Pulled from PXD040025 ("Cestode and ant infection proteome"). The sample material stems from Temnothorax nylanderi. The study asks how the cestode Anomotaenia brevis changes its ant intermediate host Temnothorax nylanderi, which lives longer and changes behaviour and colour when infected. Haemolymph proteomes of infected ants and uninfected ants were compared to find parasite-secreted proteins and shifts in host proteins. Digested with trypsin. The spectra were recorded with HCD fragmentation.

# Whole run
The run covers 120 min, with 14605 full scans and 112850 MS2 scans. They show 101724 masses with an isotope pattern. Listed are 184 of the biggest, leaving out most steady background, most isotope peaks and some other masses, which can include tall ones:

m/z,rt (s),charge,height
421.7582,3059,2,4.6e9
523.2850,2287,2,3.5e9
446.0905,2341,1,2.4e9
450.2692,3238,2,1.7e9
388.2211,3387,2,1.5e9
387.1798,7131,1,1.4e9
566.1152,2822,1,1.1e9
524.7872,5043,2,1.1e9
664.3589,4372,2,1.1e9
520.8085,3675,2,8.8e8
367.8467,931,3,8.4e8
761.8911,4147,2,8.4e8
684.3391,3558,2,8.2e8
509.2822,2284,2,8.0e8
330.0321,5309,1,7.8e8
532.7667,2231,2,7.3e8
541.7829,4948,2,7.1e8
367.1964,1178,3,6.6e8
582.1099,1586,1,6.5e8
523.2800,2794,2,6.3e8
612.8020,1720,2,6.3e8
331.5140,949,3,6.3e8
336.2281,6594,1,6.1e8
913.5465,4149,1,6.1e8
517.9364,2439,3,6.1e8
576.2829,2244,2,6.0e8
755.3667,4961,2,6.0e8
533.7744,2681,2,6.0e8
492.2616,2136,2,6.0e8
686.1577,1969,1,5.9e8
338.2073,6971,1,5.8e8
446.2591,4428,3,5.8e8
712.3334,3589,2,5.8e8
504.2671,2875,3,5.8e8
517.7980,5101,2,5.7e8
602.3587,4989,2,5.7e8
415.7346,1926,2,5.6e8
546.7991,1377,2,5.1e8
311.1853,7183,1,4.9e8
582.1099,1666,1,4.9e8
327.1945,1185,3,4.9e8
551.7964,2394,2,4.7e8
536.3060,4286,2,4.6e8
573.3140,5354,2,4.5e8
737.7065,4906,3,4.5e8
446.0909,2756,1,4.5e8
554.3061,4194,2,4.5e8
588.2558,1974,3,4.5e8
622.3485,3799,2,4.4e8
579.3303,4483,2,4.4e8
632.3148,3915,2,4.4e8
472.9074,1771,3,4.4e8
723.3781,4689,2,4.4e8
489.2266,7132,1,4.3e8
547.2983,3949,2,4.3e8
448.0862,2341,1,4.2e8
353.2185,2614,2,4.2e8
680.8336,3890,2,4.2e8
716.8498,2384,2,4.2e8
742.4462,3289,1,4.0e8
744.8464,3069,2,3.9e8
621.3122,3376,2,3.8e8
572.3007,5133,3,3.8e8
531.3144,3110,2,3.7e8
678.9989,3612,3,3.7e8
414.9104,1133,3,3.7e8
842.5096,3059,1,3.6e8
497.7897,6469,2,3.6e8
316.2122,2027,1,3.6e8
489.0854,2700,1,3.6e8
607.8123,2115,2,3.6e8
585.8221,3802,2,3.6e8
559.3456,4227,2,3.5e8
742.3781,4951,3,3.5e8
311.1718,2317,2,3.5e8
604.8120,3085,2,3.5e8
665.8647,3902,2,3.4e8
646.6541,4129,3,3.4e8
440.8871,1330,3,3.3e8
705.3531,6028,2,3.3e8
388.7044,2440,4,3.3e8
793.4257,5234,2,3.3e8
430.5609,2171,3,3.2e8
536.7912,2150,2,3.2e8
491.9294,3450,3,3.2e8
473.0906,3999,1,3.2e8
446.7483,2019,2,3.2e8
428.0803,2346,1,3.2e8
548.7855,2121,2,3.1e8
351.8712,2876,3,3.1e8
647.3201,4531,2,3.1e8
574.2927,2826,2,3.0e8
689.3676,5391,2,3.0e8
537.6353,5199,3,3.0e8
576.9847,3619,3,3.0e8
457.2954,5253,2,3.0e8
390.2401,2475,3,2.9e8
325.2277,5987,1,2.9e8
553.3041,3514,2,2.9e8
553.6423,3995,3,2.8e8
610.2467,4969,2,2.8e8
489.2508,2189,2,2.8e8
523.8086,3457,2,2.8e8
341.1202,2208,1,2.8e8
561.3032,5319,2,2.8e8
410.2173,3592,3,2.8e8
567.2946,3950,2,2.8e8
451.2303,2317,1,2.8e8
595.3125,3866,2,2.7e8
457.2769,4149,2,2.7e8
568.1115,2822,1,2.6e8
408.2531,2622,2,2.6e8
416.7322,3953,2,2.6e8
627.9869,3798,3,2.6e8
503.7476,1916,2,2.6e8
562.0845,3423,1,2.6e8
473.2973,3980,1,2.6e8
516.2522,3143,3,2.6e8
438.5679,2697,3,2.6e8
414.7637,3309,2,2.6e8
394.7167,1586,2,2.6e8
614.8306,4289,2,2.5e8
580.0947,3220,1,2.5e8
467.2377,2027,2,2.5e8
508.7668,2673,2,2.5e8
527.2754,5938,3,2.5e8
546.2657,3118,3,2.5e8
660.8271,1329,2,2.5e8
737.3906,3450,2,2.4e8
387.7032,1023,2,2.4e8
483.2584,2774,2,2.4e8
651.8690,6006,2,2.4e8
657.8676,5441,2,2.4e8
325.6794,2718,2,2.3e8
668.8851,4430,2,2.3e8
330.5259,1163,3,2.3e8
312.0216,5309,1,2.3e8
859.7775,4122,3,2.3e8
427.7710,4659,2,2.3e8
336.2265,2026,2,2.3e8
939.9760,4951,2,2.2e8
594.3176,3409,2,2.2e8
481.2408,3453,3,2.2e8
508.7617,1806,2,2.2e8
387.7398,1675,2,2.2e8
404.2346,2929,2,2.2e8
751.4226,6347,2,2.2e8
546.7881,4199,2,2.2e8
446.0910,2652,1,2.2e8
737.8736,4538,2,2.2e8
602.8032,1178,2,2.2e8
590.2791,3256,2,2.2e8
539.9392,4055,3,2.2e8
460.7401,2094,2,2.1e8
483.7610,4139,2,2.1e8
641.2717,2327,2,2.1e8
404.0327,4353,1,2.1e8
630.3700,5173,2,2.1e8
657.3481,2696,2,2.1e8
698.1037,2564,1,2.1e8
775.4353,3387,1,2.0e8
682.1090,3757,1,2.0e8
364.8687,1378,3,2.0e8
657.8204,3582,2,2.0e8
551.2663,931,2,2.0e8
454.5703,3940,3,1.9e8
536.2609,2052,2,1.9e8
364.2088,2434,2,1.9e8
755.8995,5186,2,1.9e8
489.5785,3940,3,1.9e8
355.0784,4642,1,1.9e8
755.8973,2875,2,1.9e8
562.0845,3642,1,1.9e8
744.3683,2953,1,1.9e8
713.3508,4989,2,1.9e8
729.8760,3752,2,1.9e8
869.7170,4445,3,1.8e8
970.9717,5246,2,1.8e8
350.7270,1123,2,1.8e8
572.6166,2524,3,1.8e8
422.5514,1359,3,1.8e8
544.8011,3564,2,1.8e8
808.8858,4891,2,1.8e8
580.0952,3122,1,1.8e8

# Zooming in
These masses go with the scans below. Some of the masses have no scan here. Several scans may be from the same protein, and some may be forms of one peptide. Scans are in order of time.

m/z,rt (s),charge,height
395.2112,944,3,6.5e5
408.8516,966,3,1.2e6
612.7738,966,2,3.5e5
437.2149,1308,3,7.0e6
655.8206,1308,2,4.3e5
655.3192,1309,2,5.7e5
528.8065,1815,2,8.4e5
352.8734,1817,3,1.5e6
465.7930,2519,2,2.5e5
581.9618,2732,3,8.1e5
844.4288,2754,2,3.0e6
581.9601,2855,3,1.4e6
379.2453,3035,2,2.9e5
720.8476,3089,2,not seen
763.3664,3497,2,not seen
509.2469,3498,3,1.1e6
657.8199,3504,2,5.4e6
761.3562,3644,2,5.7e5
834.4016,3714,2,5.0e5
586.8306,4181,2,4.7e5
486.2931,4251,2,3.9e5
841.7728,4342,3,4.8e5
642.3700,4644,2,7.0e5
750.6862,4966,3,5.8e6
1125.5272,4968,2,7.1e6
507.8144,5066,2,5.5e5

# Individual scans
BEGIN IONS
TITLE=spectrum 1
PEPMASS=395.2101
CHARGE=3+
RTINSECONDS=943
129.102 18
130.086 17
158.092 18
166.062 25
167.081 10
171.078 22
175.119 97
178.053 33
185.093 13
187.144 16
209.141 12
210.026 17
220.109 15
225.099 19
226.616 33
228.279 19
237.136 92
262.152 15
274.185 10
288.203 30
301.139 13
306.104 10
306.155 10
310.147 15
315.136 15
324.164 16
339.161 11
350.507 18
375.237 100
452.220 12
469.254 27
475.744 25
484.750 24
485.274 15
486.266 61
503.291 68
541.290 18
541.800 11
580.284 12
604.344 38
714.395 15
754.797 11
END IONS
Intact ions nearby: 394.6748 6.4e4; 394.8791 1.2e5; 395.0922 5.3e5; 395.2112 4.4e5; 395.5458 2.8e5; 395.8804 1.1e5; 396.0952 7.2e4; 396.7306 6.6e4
Assignment: VHSQQTQSLR
Confidence in the match: secure, 99%
Annotated peaks: [(375.237, "y3"), (175.119, "y1"), (237.136, "b2"), (503.291, "y4"), (486.266, "y4-NH3"), (604.344, "y5"), (226.616, "b4^2"), (288.203, "y2"), (225.099, "internal HS"), (158.092, "y1-NH3"), (324.164, "b3"), (485.274, "y4-H2O"), (714.395, "y6-H2O"), (209.141, "a2"), (580.284, "b5"), (452.220, "b4"), (306.155, "b3-H2O")]

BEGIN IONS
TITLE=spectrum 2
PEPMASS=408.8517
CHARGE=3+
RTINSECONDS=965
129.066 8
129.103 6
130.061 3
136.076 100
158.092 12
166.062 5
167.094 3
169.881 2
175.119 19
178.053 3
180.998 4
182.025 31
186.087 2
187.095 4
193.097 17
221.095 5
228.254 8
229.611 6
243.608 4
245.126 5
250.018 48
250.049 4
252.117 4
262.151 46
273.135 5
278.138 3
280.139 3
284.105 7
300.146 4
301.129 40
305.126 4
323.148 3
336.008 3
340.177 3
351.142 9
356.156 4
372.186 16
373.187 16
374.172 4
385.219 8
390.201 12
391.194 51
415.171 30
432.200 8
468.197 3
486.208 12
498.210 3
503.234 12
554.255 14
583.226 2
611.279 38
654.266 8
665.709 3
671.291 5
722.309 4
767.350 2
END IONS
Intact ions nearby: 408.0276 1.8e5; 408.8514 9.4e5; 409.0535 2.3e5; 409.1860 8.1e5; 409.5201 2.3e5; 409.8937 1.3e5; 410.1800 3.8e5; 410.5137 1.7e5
Assignment: YHNAQGYESR
Confidence in the match: secure, 99%
Annotated peaks: [(136.076, "Y immonium"), (391.194, "y3"), (262.151, "y2"), (301.129, "b2"), (611.279, "y5"), (415.171, "b3"), (175.119, "y1"), (373.187, "y3-H2O"), (554.255, "y4"), (486.208, "b4"), (158.092, "y1-NH3"), (654.266, "b6-NH3"), (273.135, "a2"), (245.126, "y2-NH3"), (671.291, "b6"), (374.172, "y3-NH3"), (722.309, "y6-NH3"), (187.095, "y3-H2O^2"), (243.608, "b4^2"), (323.148, "internal HNA"), (468.197, "b4-H2O"), (186.087, "internal NA")]

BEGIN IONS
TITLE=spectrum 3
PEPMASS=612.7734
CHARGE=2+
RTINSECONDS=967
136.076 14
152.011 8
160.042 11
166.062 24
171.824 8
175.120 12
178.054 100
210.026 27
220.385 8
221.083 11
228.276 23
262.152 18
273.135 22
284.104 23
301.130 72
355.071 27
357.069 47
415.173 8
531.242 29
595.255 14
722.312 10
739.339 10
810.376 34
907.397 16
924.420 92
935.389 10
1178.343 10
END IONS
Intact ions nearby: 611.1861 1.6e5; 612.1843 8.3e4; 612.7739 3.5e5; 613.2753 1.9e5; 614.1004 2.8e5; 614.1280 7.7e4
Same neutral mass as scan 2, at another charge and at about the same time. Shared peaks include that scan's b2, b3, y1 and y2.
Assignment: YHNAQGYESR
Confidence in the match: secure, 99%
Annotated peaks: [(924.420, "y8"), (301.130, "b2"), (810.376, "y7"), (531.242, "y9^2"), (273.135, "a2"), (262.152, "y2"), (907.397, "y8-NH3"), (136.076, "Y immonium"), (175.120, "y1"), (722.312, "y6-NH3"), (739.339, "y6"), (415.173, "b3")]

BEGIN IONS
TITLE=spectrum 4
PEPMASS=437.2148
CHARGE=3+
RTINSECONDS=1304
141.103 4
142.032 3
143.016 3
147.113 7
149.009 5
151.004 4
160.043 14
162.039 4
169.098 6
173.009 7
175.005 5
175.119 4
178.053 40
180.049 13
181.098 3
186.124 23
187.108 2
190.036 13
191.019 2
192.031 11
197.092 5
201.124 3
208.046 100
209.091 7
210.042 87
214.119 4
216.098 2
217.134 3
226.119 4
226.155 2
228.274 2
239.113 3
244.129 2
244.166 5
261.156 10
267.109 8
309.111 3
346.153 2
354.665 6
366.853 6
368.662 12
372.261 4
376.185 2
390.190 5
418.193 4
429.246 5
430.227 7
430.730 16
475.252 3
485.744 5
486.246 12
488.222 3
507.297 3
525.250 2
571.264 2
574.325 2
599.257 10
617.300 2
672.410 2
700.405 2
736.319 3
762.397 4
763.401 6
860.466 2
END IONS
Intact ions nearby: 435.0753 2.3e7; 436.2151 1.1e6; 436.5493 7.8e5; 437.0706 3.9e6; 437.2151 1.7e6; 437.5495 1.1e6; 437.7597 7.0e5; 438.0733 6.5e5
Assignment: HEFGQHVVDNK
Confidence in the match: probable, 90%
Annotated peaks: [(368.662, "b6^2"), (599.257, "b5"), (261.156, "y2"), (267.109, "b2"), (147.113, "y1"), (418.193, "b7^2"), (736.319, "b6"), (239.113, "a2"), (475.252, "y4"), (574.325, "y5"), (244.129, "y2-NH3"), (376.185, "y3"), (525.250, "b9^2"), (571.264, "a5")]

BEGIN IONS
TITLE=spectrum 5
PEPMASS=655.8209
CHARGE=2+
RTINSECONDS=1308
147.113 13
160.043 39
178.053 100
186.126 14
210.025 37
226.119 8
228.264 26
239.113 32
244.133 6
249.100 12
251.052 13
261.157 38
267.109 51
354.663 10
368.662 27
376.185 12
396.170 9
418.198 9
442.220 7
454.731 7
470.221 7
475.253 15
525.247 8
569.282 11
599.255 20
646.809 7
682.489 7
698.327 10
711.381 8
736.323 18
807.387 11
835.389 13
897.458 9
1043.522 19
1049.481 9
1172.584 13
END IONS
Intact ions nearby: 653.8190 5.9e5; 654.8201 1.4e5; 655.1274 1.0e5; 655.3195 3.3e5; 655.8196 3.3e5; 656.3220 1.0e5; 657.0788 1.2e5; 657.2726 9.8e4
Assignment: HEFGQHVVDNK at M+1
Confidence in the match: secure, 99%
Annotated peaks: [(267.109, "b2"), (261.157, "y2"), (239.113, "a2"), (368.662, "b6^2"), (599.255, "b5"), (1043.522, "y9"), (736.323, "b6"), (475.253, "y4"), (835.389, "b7"), (1172.584, "y10"), (147.113, "y1"), (376.185, "y3"), (249.100, "b2-H2O"), (418.198, "b7^2"), (1049.481, "b9"), (396.170, "b3-H2O"), (525.247, "b9^2"), (711.381, "y6"), (646.809, "precursor-NH3^2"), (244.133, "y2-NH3")]

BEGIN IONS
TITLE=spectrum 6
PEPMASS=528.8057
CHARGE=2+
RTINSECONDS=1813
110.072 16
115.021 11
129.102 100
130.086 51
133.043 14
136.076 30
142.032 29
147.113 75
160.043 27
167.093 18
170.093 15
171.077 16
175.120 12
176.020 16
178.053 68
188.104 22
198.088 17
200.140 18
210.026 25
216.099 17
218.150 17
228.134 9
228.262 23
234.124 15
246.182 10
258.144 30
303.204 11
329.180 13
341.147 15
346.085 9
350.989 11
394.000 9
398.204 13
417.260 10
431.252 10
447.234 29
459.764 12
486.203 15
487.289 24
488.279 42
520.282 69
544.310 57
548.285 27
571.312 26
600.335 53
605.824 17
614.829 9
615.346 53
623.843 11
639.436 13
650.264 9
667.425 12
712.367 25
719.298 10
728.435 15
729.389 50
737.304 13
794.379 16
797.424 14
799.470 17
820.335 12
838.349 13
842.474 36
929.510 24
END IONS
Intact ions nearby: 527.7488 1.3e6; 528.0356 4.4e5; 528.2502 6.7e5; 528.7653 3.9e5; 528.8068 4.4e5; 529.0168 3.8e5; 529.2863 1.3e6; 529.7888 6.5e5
Assignment: SGLAKPDQLK
Confidence in the match: secure, 99%
Annotated peaks: [(129.102, "y1-H2O"), (147.113, "y1"), (600.335, "y5"), (130.086, "y1-NH3"), (258.144, "b3"), (447.234, "b9-NH3^2"), (799.470, "y7"), (728.435, "y6"), (797.424, "b8"), (329.180, "b4")]

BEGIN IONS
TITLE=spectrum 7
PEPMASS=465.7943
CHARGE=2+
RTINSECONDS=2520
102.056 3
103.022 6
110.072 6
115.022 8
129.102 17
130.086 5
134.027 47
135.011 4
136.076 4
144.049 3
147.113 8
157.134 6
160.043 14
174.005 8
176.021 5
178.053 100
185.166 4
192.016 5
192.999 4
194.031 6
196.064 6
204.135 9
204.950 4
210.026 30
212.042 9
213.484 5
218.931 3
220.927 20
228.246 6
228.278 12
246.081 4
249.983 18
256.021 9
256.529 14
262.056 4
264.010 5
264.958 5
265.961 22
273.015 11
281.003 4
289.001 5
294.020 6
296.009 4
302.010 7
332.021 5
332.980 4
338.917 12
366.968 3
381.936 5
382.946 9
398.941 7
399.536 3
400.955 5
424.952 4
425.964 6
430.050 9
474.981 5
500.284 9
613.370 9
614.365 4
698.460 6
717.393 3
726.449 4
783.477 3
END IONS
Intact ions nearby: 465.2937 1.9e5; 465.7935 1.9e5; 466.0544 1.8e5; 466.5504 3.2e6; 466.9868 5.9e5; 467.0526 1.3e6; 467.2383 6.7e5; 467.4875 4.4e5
Assignment: RITEILGK at M+1
Confidence in the match: uncertain, 60%
Runners-up: something else [uncertain, 40%]
Annotated peaks: [(129.102, "y1-H2O"), (500.284, "b4"), (204.135, "y2"), (613.370, "b5"), (147.113, "y1"), (698.460, "a6"), (130.086, "y1-NH3"), (726.449, "b6"), (102.056, "E immonium"), (783.477, "b7")]

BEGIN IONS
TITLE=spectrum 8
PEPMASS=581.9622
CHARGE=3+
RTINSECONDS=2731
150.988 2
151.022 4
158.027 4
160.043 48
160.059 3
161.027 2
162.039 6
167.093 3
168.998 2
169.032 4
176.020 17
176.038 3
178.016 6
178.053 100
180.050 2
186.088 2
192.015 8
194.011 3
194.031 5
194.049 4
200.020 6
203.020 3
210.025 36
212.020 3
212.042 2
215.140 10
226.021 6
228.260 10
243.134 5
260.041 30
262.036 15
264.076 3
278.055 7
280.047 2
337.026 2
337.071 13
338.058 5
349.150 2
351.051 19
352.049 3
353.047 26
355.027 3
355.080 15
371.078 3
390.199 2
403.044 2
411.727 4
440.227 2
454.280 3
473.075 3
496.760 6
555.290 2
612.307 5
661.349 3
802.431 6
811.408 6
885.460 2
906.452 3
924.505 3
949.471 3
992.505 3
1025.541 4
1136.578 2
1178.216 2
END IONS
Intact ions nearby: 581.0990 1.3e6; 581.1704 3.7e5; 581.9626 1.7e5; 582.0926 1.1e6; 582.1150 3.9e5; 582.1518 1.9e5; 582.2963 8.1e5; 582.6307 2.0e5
Assignment: LEYGQQTIDNQH[Carbamidomethyl]LK
Confidence in the match: outside chance, 35%
Runners-up: something else [favoured, 65%]
Annotated peaks: [(215.140, "a2"), (811.408, "y6"), (243.134, "b2"), (1025.541, "y8"), (924.505, "y7"), (454.280, "y3"), (1136.578, "y9-NH3")]

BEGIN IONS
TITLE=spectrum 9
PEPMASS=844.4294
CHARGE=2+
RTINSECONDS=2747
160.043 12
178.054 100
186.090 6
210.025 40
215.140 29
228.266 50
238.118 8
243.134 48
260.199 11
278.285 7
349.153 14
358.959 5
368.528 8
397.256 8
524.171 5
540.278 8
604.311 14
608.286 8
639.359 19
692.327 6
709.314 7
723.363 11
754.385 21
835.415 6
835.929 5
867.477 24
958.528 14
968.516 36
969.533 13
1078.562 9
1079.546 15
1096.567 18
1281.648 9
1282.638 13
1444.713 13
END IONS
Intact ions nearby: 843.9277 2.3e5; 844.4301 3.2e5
Assignment: LEYGQQTIDNQHLK at M+1
Confidence in the match: secure, 99%
Annotated peaks: [(243.134, "b2"), (968.516, "y8"), (215.140, "a2"), (867.477, "y7"), (754.385, "y6"), (639.359, "y5"), (1096.567, "y9"), (1079.546, "y9-NH3"), (604.311, "y10-NH3^2"), (349.153, "internal YGQ"), (1444.713, "y12"), (260.199, "y2"), (1281.648, "y11"), (1078.562, "y9-H2O"), (397.256, "y3"), (540.278, "y9-NH3^2"), (835.415, "precursor-NH3^2"), (186.090, "internal GQ")]

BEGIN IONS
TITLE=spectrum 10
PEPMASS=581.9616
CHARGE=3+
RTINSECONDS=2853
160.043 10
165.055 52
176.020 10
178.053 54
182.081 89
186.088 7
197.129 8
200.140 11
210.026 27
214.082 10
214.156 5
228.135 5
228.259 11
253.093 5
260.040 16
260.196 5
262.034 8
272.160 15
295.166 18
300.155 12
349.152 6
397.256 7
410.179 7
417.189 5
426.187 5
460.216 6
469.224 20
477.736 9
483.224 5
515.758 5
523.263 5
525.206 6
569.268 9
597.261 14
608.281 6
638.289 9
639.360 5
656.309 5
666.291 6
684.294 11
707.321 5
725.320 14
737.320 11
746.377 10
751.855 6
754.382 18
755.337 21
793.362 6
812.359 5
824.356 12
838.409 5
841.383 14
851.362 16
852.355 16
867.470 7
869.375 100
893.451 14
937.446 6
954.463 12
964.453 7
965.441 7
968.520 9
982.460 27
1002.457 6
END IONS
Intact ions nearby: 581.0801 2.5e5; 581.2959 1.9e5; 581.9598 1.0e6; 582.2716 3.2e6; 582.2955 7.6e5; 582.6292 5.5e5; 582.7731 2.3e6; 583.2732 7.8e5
Assignment: [Carbamidomethyl]-LEYGQQTIDNQHLK
Confidence in the match: outside chance, 35%
Runners-up: something else [favoured, 65%]
Annotated peaks: [(754.382, "y6"), (272.160, "a2"), (300.155, "b2"), (968.520, "y8"), (867.470, "y7"), (397.256, "y3"), (639.360, "y5"), (260.196, "y2")]

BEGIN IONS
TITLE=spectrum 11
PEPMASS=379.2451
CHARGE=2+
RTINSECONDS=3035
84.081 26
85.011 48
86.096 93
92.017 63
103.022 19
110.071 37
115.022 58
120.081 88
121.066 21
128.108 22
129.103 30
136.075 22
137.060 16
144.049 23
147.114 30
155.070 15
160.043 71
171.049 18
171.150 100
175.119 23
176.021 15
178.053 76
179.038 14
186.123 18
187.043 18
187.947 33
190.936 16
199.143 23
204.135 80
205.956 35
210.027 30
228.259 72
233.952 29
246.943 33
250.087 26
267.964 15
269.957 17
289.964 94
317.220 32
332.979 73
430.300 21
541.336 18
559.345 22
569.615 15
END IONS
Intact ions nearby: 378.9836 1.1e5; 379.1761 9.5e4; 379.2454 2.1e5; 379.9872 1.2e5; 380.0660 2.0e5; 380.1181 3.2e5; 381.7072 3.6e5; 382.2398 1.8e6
Assignment: VVELIGK
Confidence in the match: secure, 98%
Annotated peaks: [(171.150, "a2"), (86.096, "L/I immonium"), (204.135, "y2"), (317.220, "y3"), (147.114, "y1"), (129.103, "y1-H2O"), (84.081, "K-NH3 immonium"), (199.143, "b2"), (559.345, "y5"), (430.300, "y4"), (186.123, "y2-H2O"), (541.336, "y5-H2O")]

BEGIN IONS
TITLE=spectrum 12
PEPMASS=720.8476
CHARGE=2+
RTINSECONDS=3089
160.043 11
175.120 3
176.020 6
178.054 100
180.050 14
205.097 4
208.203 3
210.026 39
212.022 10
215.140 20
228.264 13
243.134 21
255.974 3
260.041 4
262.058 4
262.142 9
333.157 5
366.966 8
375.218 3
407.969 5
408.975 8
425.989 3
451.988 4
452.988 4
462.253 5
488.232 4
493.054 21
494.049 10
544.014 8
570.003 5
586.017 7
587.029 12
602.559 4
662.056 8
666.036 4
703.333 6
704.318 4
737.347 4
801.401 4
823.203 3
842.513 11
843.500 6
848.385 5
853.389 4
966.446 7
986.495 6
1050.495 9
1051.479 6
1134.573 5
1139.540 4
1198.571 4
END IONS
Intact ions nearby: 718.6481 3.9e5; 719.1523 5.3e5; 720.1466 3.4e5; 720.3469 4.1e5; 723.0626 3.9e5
Assignment: LEFGQQM[Oxidation]QSIDK at M+1
Confidence in the match: secure, 99%
Annotated peaks: [(243.134, "b2"), (215.140, "a2"), (1050.495, "y9"), (262.142, "y2"), (703.333, "b6"), (462.253, "y4"), (848.385, "y7-NH3"), (737.347, "y6"), (488.232, "y8-H2O^2"), (801.401, "y7-CH4SO"), (375.218, "y3")]

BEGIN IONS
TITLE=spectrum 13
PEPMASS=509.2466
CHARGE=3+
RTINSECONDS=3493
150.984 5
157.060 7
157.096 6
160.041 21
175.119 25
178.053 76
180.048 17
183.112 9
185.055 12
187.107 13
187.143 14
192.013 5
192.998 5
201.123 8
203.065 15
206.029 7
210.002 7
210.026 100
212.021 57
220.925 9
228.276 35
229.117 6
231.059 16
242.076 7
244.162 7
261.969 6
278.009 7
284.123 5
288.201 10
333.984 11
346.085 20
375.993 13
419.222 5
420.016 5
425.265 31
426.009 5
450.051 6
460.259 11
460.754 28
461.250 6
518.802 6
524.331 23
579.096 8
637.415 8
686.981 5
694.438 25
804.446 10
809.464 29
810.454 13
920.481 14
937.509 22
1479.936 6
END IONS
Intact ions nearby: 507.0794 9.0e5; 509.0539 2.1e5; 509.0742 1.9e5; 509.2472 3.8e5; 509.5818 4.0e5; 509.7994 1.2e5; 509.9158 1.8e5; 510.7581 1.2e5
Assignment: GSDDDVQDGLVHIR
Confidence in the match: secure, 99%
Annotated peaks: [(425.265, "y3"), (809.464, "y7"), (460.754, "y8-NH3^2"), (175.119, "y1"), (694.438, "y6"), (524.331, "y4"), (460.259, "y8-H2O^2"), (288.201, "y2"), (637.415, "y5"), (242.076, "b3-H2O"), (518.802, "y9^2")]

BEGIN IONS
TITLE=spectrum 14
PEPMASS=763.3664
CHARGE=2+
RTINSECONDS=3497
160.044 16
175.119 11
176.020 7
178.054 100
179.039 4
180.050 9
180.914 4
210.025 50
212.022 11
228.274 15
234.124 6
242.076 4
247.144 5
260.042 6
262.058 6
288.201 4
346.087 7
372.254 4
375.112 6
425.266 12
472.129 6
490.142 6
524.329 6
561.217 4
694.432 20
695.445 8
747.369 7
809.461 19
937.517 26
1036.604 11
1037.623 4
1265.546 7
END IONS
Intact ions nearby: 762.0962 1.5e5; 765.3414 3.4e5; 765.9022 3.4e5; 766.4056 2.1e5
The same neutral mass as scan 13, in a different charge state and at about the same time. Shared peaks include scan 13's y1, y2, y3, y4, y6 and y7.
Assignment: GSDDDVQDGLVHIR
Confidence in the match: secure, 99%
Annotated peaks: [(937.517, "y8"), (694.432, "y6"), (809.461, "y7"), (425.266, "y3"), (1036.604, "y9"), (175.119, "y1"), (346.087, "internal DDD"), (375.112, "b4"), (490.142, "b5"), (524.329, "y4"), (472.129, "b5-H2O"), (242.076, "b3-H2O"), (288.201, "y2")]

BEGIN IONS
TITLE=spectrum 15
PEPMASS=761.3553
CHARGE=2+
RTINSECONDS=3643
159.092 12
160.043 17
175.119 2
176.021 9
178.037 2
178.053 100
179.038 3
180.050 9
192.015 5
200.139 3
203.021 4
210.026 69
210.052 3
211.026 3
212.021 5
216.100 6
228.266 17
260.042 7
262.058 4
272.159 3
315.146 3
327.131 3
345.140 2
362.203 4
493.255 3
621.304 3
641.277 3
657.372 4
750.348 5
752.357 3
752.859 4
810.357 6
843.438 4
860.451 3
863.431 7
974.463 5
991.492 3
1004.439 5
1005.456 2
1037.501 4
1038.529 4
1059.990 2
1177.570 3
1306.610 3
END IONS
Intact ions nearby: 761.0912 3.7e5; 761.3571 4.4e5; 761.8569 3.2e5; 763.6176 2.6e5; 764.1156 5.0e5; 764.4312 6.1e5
Assignment: QSEWQLEQMSQK
Confidence in the match: secure, 99%
Annotated peaks: [(159.092, "W immonium"), (863.431, "y7"), (216.100, "b2"), (750.348, "y6"), (974.463, "y8-NH3"), (362.203, "y3"), (752.859, "precursor-H2O^2 iso1"), (991.492, "y8"), (1177.570, "y9"), (327.131, "b3-H2O"), (1306.610, "y10"), (621.304, "y5"), (752.357, "precursor-H2O^2"), (641.277, "b5-H2O"), (345.140, "b3")]

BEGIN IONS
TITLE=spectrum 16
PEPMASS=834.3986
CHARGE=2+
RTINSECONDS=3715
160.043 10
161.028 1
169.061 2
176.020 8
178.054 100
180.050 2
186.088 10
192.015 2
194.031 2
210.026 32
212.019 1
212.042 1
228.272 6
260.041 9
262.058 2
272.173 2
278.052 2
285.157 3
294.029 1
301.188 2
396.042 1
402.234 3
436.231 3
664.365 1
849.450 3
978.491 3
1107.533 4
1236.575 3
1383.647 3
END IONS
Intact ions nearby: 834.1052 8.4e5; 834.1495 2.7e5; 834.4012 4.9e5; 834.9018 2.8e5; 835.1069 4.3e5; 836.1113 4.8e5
Assignment: GQVFEEEGQYVTGPK
Confidence in the match: secure, 99%
Annotated peaks: [(186.088, "b2"), (1107.533, "y10"), (1236.575, "y11"), (849.450, "y8"), (285.157, "b3"), (1383.647, "y12"), (978.491, "y9"), (402.234, "y4"), (169.061, "b2-NH3"), (301.188, "y3"), (664.365, "y6")]

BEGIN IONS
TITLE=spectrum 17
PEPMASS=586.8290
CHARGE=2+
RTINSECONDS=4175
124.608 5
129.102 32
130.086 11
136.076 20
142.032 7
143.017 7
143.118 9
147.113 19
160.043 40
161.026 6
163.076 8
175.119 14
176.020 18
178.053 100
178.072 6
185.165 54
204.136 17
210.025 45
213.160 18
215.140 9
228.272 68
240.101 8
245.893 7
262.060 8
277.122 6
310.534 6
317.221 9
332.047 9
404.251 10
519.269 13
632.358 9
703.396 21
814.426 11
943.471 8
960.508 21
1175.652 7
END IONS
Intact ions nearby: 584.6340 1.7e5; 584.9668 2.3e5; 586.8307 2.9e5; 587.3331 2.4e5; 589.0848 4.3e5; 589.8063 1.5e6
Assignment: VLEQALDSIGK
Confidence in the match: secure, 99%
Annotated peaks: [(185.165, "a2"), (129.102, "y1-H2O"), (703.396, "y7"), (960.508, "y9"), (147.113, "y1"), (213.160, "b2"), (204.136, "y2"), (519.269, "y5"), (814.426, "y8-NH3"), (130.086, "y1-NH3"), (404.251, "y4"), (317.221, "y3"), (632.358, "y6"), (943.471, "y9-NH3")]

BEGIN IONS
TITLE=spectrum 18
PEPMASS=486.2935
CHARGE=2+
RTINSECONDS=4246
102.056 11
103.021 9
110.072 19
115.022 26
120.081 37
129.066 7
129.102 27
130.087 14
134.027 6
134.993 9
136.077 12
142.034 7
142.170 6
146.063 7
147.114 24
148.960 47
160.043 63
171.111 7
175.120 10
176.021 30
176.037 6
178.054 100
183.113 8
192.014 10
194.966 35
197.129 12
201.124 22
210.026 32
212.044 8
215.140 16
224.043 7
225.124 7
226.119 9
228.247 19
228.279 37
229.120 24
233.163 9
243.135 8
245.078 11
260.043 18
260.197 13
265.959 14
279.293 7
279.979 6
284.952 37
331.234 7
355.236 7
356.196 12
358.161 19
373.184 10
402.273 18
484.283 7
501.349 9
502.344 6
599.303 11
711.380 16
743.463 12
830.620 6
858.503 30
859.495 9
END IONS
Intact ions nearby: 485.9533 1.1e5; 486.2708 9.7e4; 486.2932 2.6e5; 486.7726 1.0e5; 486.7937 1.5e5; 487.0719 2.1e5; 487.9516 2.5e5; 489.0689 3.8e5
Assignment: IDELVAAIK
Confidence in the match: secure, 99%
Annotated peaks: [(858.503, "y8"), (129.102, "y1-H2O"), (147.114, "y1"), (229.120, "b2"), (201.124, "a2"), (358.161, "b3"), (402.273, "y4"), (130.087, "y1-NH3"), (260.197, "y2"), (743.463, "y7"), (102.056, "E immonium"), (501.349, "y5"), (331.234, "y3")]

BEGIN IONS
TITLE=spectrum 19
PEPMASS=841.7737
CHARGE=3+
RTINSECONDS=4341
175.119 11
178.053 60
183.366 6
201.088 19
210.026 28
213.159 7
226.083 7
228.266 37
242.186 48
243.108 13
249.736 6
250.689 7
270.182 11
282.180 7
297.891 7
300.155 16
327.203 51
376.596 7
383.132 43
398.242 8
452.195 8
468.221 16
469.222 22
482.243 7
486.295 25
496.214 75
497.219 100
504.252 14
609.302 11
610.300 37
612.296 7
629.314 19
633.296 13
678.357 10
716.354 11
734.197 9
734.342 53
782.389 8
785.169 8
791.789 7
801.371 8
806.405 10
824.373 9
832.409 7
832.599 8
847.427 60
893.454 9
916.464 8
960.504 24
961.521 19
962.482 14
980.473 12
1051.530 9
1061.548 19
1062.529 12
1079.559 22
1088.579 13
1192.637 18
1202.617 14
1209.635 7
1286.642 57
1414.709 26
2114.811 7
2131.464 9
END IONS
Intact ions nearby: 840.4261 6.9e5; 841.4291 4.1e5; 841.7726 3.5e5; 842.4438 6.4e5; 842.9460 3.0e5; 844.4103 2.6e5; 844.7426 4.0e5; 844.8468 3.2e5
Assignment: AEVLGAHQSSVLQNQLLTENSQR at M+1
Confidence in the match: secure, 98%
Annotated peaks: [(847.427, "y7"), (734.342, "y6"), (960.504, "y8"), (1079.559, "b11"), (201.088, "b2"), (1061.548, "b11-H2O"), (1192.637, "b12"), (300.155, "b3"), (1202.617, "y10"), (504.252, "y4"), (962.482, "b10-H2O"), (633.296, "y5"), (1088.579, "y9"), (980.473, "b10"), (1062.529, "b11-NH3"), (175.119, "y1"), (270.182, "internal VLG"), (806.405, "b8"), (678.357, "b7"), (893.454, "b9")]

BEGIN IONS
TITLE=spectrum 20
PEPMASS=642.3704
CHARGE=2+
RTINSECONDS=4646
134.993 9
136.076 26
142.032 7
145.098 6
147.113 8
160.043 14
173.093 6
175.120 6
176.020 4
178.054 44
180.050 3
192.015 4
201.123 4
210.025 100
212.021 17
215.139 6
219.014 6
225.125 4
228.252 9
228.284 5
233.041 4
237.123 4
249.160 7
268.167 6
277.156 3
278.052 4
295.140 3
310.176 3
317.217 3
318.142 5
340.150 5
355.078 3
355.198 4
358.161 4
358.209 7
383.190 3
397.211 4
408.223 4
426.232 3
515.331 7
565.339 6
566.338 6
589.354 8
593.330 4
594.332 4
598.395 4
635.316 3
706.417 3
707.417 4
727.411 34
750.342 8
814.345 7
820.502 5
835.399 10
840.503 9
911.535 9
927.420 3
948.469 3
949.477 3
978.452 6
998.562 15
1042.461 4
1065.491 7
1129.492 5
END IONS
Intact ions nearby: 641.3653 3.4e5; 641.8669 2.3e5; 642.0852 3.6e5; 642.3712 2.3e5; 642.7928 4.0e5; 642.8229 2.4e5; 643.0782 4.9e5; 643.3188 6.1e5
Assignment: ATISALPDAVVAR
Confidence in the match: secure, 99%
Annotated peaks: [(727.411, "y7"), (998.562, "y10"), (911.535, "y9"), (840.503, "y8"), (515.331, "y5"), (175.120, "y1"), (268.167, "b3-H2O"), (145.098, "a2"), (173.093, "b2"), (355.198, "b4-H2O"), (426.232, "b5-H2O")]

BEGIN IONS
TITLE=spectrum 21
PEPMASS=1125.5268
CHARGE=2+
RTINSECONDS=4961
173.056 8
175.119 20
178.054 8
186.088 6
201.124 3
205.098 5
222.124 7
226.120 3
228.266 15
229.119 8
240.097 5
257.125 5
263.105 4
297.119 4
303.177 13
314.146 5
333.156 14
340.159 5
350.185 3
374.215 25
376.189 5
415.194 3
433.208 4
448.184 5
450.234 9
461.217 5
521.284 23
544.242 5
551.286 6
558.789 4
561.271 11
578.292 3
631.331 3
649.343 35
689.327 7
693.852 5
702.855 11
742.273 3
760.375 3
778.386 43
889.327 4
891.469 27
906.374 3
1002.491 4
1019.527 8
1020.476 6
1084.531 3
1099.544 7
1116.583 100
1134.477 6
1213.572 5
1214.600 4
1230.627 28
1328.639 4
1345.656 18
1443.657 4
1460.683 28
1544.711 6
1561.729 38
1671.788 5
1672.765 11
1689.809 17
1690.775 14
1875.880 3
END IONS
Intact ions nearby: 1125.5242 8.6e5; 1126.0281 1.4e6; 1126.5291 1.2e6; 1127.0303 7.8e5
Assignment: LDFGQQTDDT[Dehydrated]QQLEQFAQR
Confidence in the match: probable, 85%
Runners-up: something else [outside chance, 15%]
Annotated peaks: [(778.386, "y6"), (1561.729, "y13"), (649.343, "y5"), (1460.683, "y12"), (1230.627, "y10"), (891.469, "y7"), (374.215, "y3"), (521.284, "y4"), (175.119, "y1"), (1345.656, "y11"), (333.156, "internal FGQ"), (303.177, "y2"), (561.271, "b5"), (1672.765, "y14-NH3"), (1019.527, "y8"), (229.119, "b2"), (689.327, "b6"), (1544.711, "y13-NH3"), (186.088, "internal GQ"), (544.242, "b5-NH3"), (257.125, "internal QQ"), (205.098, "internal FG"), (314.146, "internal GQQ"), (448.184, "internal DFGQ"), (340.159, "internal T[Dehydrated]QQ"), (461.217, "internal FGQQ"), (1671.788, "y14-H2O"), (376.189, "b3"), (263.105, "internal DF"), (433.208, "b4"), (1328.639, "y11-NH3"), (1443.657, "y12-NH3"), (415.194, "b4-H2O"), (201.124, "a2"), (760.375, "y6-H2O")]

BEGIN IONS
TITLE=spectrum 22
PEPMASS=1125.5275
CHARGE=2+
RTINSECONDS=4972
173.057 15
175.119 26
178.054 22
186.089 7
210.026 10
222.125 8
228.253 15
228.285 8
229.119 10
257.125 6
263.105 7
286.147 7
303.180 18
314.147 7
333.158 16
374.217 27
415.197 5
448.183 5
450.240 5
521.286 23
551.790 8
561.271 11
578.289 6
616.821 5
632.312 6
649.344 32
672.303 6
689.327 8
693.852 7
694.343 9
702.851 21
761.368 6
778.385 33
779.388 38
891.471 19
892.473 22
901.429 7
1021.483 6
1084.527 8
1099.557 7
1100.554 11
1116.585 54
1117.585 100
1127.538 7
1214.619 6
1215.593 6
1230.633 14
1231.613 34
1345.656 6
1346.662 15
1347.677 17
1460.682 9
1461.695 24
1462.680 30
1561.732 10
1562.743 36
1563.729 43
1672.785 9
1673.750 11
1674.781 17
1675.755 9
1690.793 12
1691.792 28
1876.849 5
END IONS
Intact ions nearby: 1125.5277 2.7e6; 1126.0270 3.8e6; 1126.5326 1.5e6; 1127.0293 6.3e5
Same precursor as scan 21 and at about the same time. Recurring here: that scan's y4, y5, y6, y7, y10, y11, y12 and y13.
Assignment: LDFGQQTDDT[Dehydrated]QQLEQFAQR
Confidence in the match: favoured, 75%
Runners-up: LDFGQQTDD[Dehydrated]TQQLEQFAQR [outside chance, 5%]; something else [outside chance, 20%]
Too few site-determining ions to place the modification firmly.
Annotated peaks (top candidate): [(778.385, "y6"), (649.344, "y5"), (374.217, "y3"), (175.119, "y1"), (521.286, "y4"), (891.471, "y7"), (303.180, "y2"), (333.158, "internal FGQ"), (1230.633, "y10"), (561.271, "b5"), (1561.732, "y13"), (229.119, "b2"), (1460.682, "y12"), (689.327, "b6"), (314.147, "internal GQQ"), (1345.656, "y11"), (672.303, "b6-NH3"), (632.312, "y5-NH3"), (761.368, "y6-NH3"), (448.183, "internal DFGQ"), (415.197, "b4-H2O"), (1876.849, "b16")]

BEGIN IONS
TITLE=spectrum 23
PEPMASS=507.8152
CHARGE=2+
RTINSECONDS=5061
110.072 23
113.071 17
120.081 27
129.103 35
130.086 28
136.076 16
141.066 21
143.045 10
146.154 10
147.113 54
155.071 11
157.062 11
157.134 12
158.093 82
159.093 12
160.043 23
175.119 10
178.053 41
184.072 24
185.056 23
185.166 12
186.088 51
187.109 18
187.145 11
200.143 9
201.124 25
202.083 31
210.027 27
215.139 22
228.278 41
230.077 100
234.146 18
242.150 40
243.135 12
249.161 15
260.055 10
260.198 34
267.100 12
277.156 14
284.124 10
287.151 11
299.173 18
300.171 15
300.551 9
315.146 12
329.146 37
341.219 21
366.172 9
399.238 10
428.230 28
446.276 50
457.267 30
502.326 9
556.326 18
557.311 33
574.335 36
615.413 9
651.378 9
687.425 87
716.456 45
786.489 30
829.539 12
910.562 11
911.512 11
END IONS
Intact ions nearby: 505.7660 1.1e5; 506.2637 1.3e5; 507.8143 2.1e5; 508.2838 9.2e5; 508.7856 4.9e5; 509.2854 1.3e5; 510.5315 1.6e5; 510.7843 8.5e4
Assignment: NAITLELIK
Confidence in the match: secure, 99%
Annotated peaks: [(158.093, "a2"), (147.113, "y1"), (186.088, "b2"), (716.456, "y6"), (129.103, "y1-H2O"), (260.198, "y2"), (457.267, "internal ITLE"), (130.086, "y1-NH3"), (299.173, "b3"), (829.539, "y7"), (615.413, "y5"), (502.326, "y4")]
Apparently also in the isolation window: NDVIQWLK (2+), giving b2 230.077, b3 329.146, y3 446.276, y4 574.335, y5 687.425, y6 786.489

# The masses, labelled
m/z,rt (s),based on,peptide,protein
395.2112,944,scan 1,VHSQQTQSLR,Uncharacterized protein LOC112460921 isoform X1 (A0A6J1QGY0)
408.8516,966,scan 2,YHNAQGYESR,Uncharacterized protein LOC112460921 isoform X1 (A0A6J1QGY0)
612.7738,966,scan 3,YHNAQGYESR,Uncharacterized protein LOC112460921 isoform X1 (A0A6J1QGY0)
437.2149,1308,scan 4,HEFGQHVVDNK,Uncharacterized protein LOC112460921 isoform X1 (A0A6J1QGY0)
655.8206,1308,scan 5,HEFGQHVVDNK at M+1,Uncharacterized protein LOC112460921 isoform X1 (A0A6J1QGY0)
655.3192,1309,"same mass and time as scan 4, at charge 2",HEFGQHVVDNK,Uncharacterized protein LOC112460921 isoform X1 (A0A6J1QGY0)
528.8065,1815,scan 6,SGLAKPDQLK,Eukaryotic translation initiation factor eIF1 (A0A6J1Q965)
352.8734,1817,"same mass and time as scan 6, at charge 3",SGLAKPDQLK,Eukaryotic translation initiation factor eIF1 (A0A6J1Q965)
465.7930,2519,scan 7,RITEILGK at M+1 (uncertain),"Mitochondrial proton/calcium exchanger protein (A0A6J1R4A9), if the peptide is right"
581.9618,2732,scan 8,LEYGQQTIDNQH[Carbamidomethyl]LK (only a guess),"Uncharacterized protein LOC112460921 isoform X1 (A0A6J1QGY0), if the peptide is right"
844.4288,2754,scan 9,LEYGQQTIDNQHLK at M+1,Uncharacterized protein LOC112460921 isoform X1 (A0A6J1QGY0)
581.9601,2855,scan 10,[Carbamidomethyl]-LEYGQQTIDNQHLK (only a guess),"Uncharacterized protein LOC112460921 isoform X1 (A0A6J1QGY0), if the peptide is right"
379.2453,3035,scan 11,VVELIGK,Mitochondrial proton/calcium exchanger protein (A0A6J1R4A9)
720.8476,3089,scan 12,LEFGQQM[Oxidation]QSIDK at M+1,Uncharacterized protein LOC112460921 isoform X1 (A0A6J1QGY0)
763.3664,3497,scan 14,GSDDDVQDGLVHIR,Eukaryotic translation initiation factor eIF1 (A0A6J1Q965)
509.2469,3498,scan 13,GSDDDVQDGLVHIR,Eukaryotic translation initiation factor eIF1 (A0A6J1Q965)
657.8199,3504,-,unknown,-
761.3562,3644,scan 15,QSEWQLEQMSQK,Uncharacterized protein LOC112460921 isoform X1 (A0A6J1QGY0)
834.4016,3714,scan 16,GQVFEEEGQYVTGPK,Uncharacterized protein LOC112460921 isoform X1 (A0A6J1QGY0)
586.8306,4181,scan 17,VLEQALDSIGK,Mitochondrial proton/calcium exchanger protein (A0A6J1R4A9)
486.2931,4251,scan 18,IDELVAAIK,Mitochondrial proton/calcium exchanger protein (A0A6J1R4A9)
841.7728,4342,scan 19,AEVLGAHQSSVLQNQLLTENSQR at M+1,Uncharacterized protein LOC112460921 isoform X1 (A0A6J1QGY0)
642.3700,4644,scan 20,ATISALPDAVVAR,Mitochondrial proton/calcium exchanger protein (A0A6J1R4A9)
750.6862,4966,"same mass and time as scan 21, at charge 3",LDFGQQTDDT[Dehydrated]QQLEQFAQR,Uncharacterized protein LOC112460921 isoform X1 (A0A6J1QGY0)
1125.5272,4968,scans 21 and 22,LDFGQQTDDT[Dehydrated]QQLEQFAQR,Uncharacterized protein LOC112460921 isoform X1 (A0A6J1QGY0)
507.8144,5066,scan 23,NAITLELIK,ubiquitinyl hydrolase 1 (A0A4S2KFK0)

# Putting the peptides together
- Scans 1, 2, 3, 4, 5, 9, 12, 15, 16, 19, 21 and 22: 9 peptides of Uncharacterized protein LOC112460921 isoform X1 (LOC112460921, A0A6J1QGY0, Temnothorax curvispinosus). These scans cover residues 156-165, 228-242, 433-455, 524-533, 825-838, 858-876, 892-902, 962-973 and 1110-1121 of its 1490 residues. Scans 8 and 10 may belong here too.
- Scans 6, 13 and 14: 2 peptides of Eukaryotic translation initiation factor eIF1 (LOC112458172, A0A6J1Q965, Temnothorax curvispinosus). These scans cover residues 18-31 and 97-106 of its 110 residues.
- Scans 11, 17, 18 and 20: 4 peptides of Mitochondrial proton/calcium exchanger protein (LOC112464825, A0A6J1R4A9, Temnothorax curvispinosus). These scans cover residues 409-421, 482-492, 595-603 and 640-646 of its 700 residues. Scan 7 may belong here too.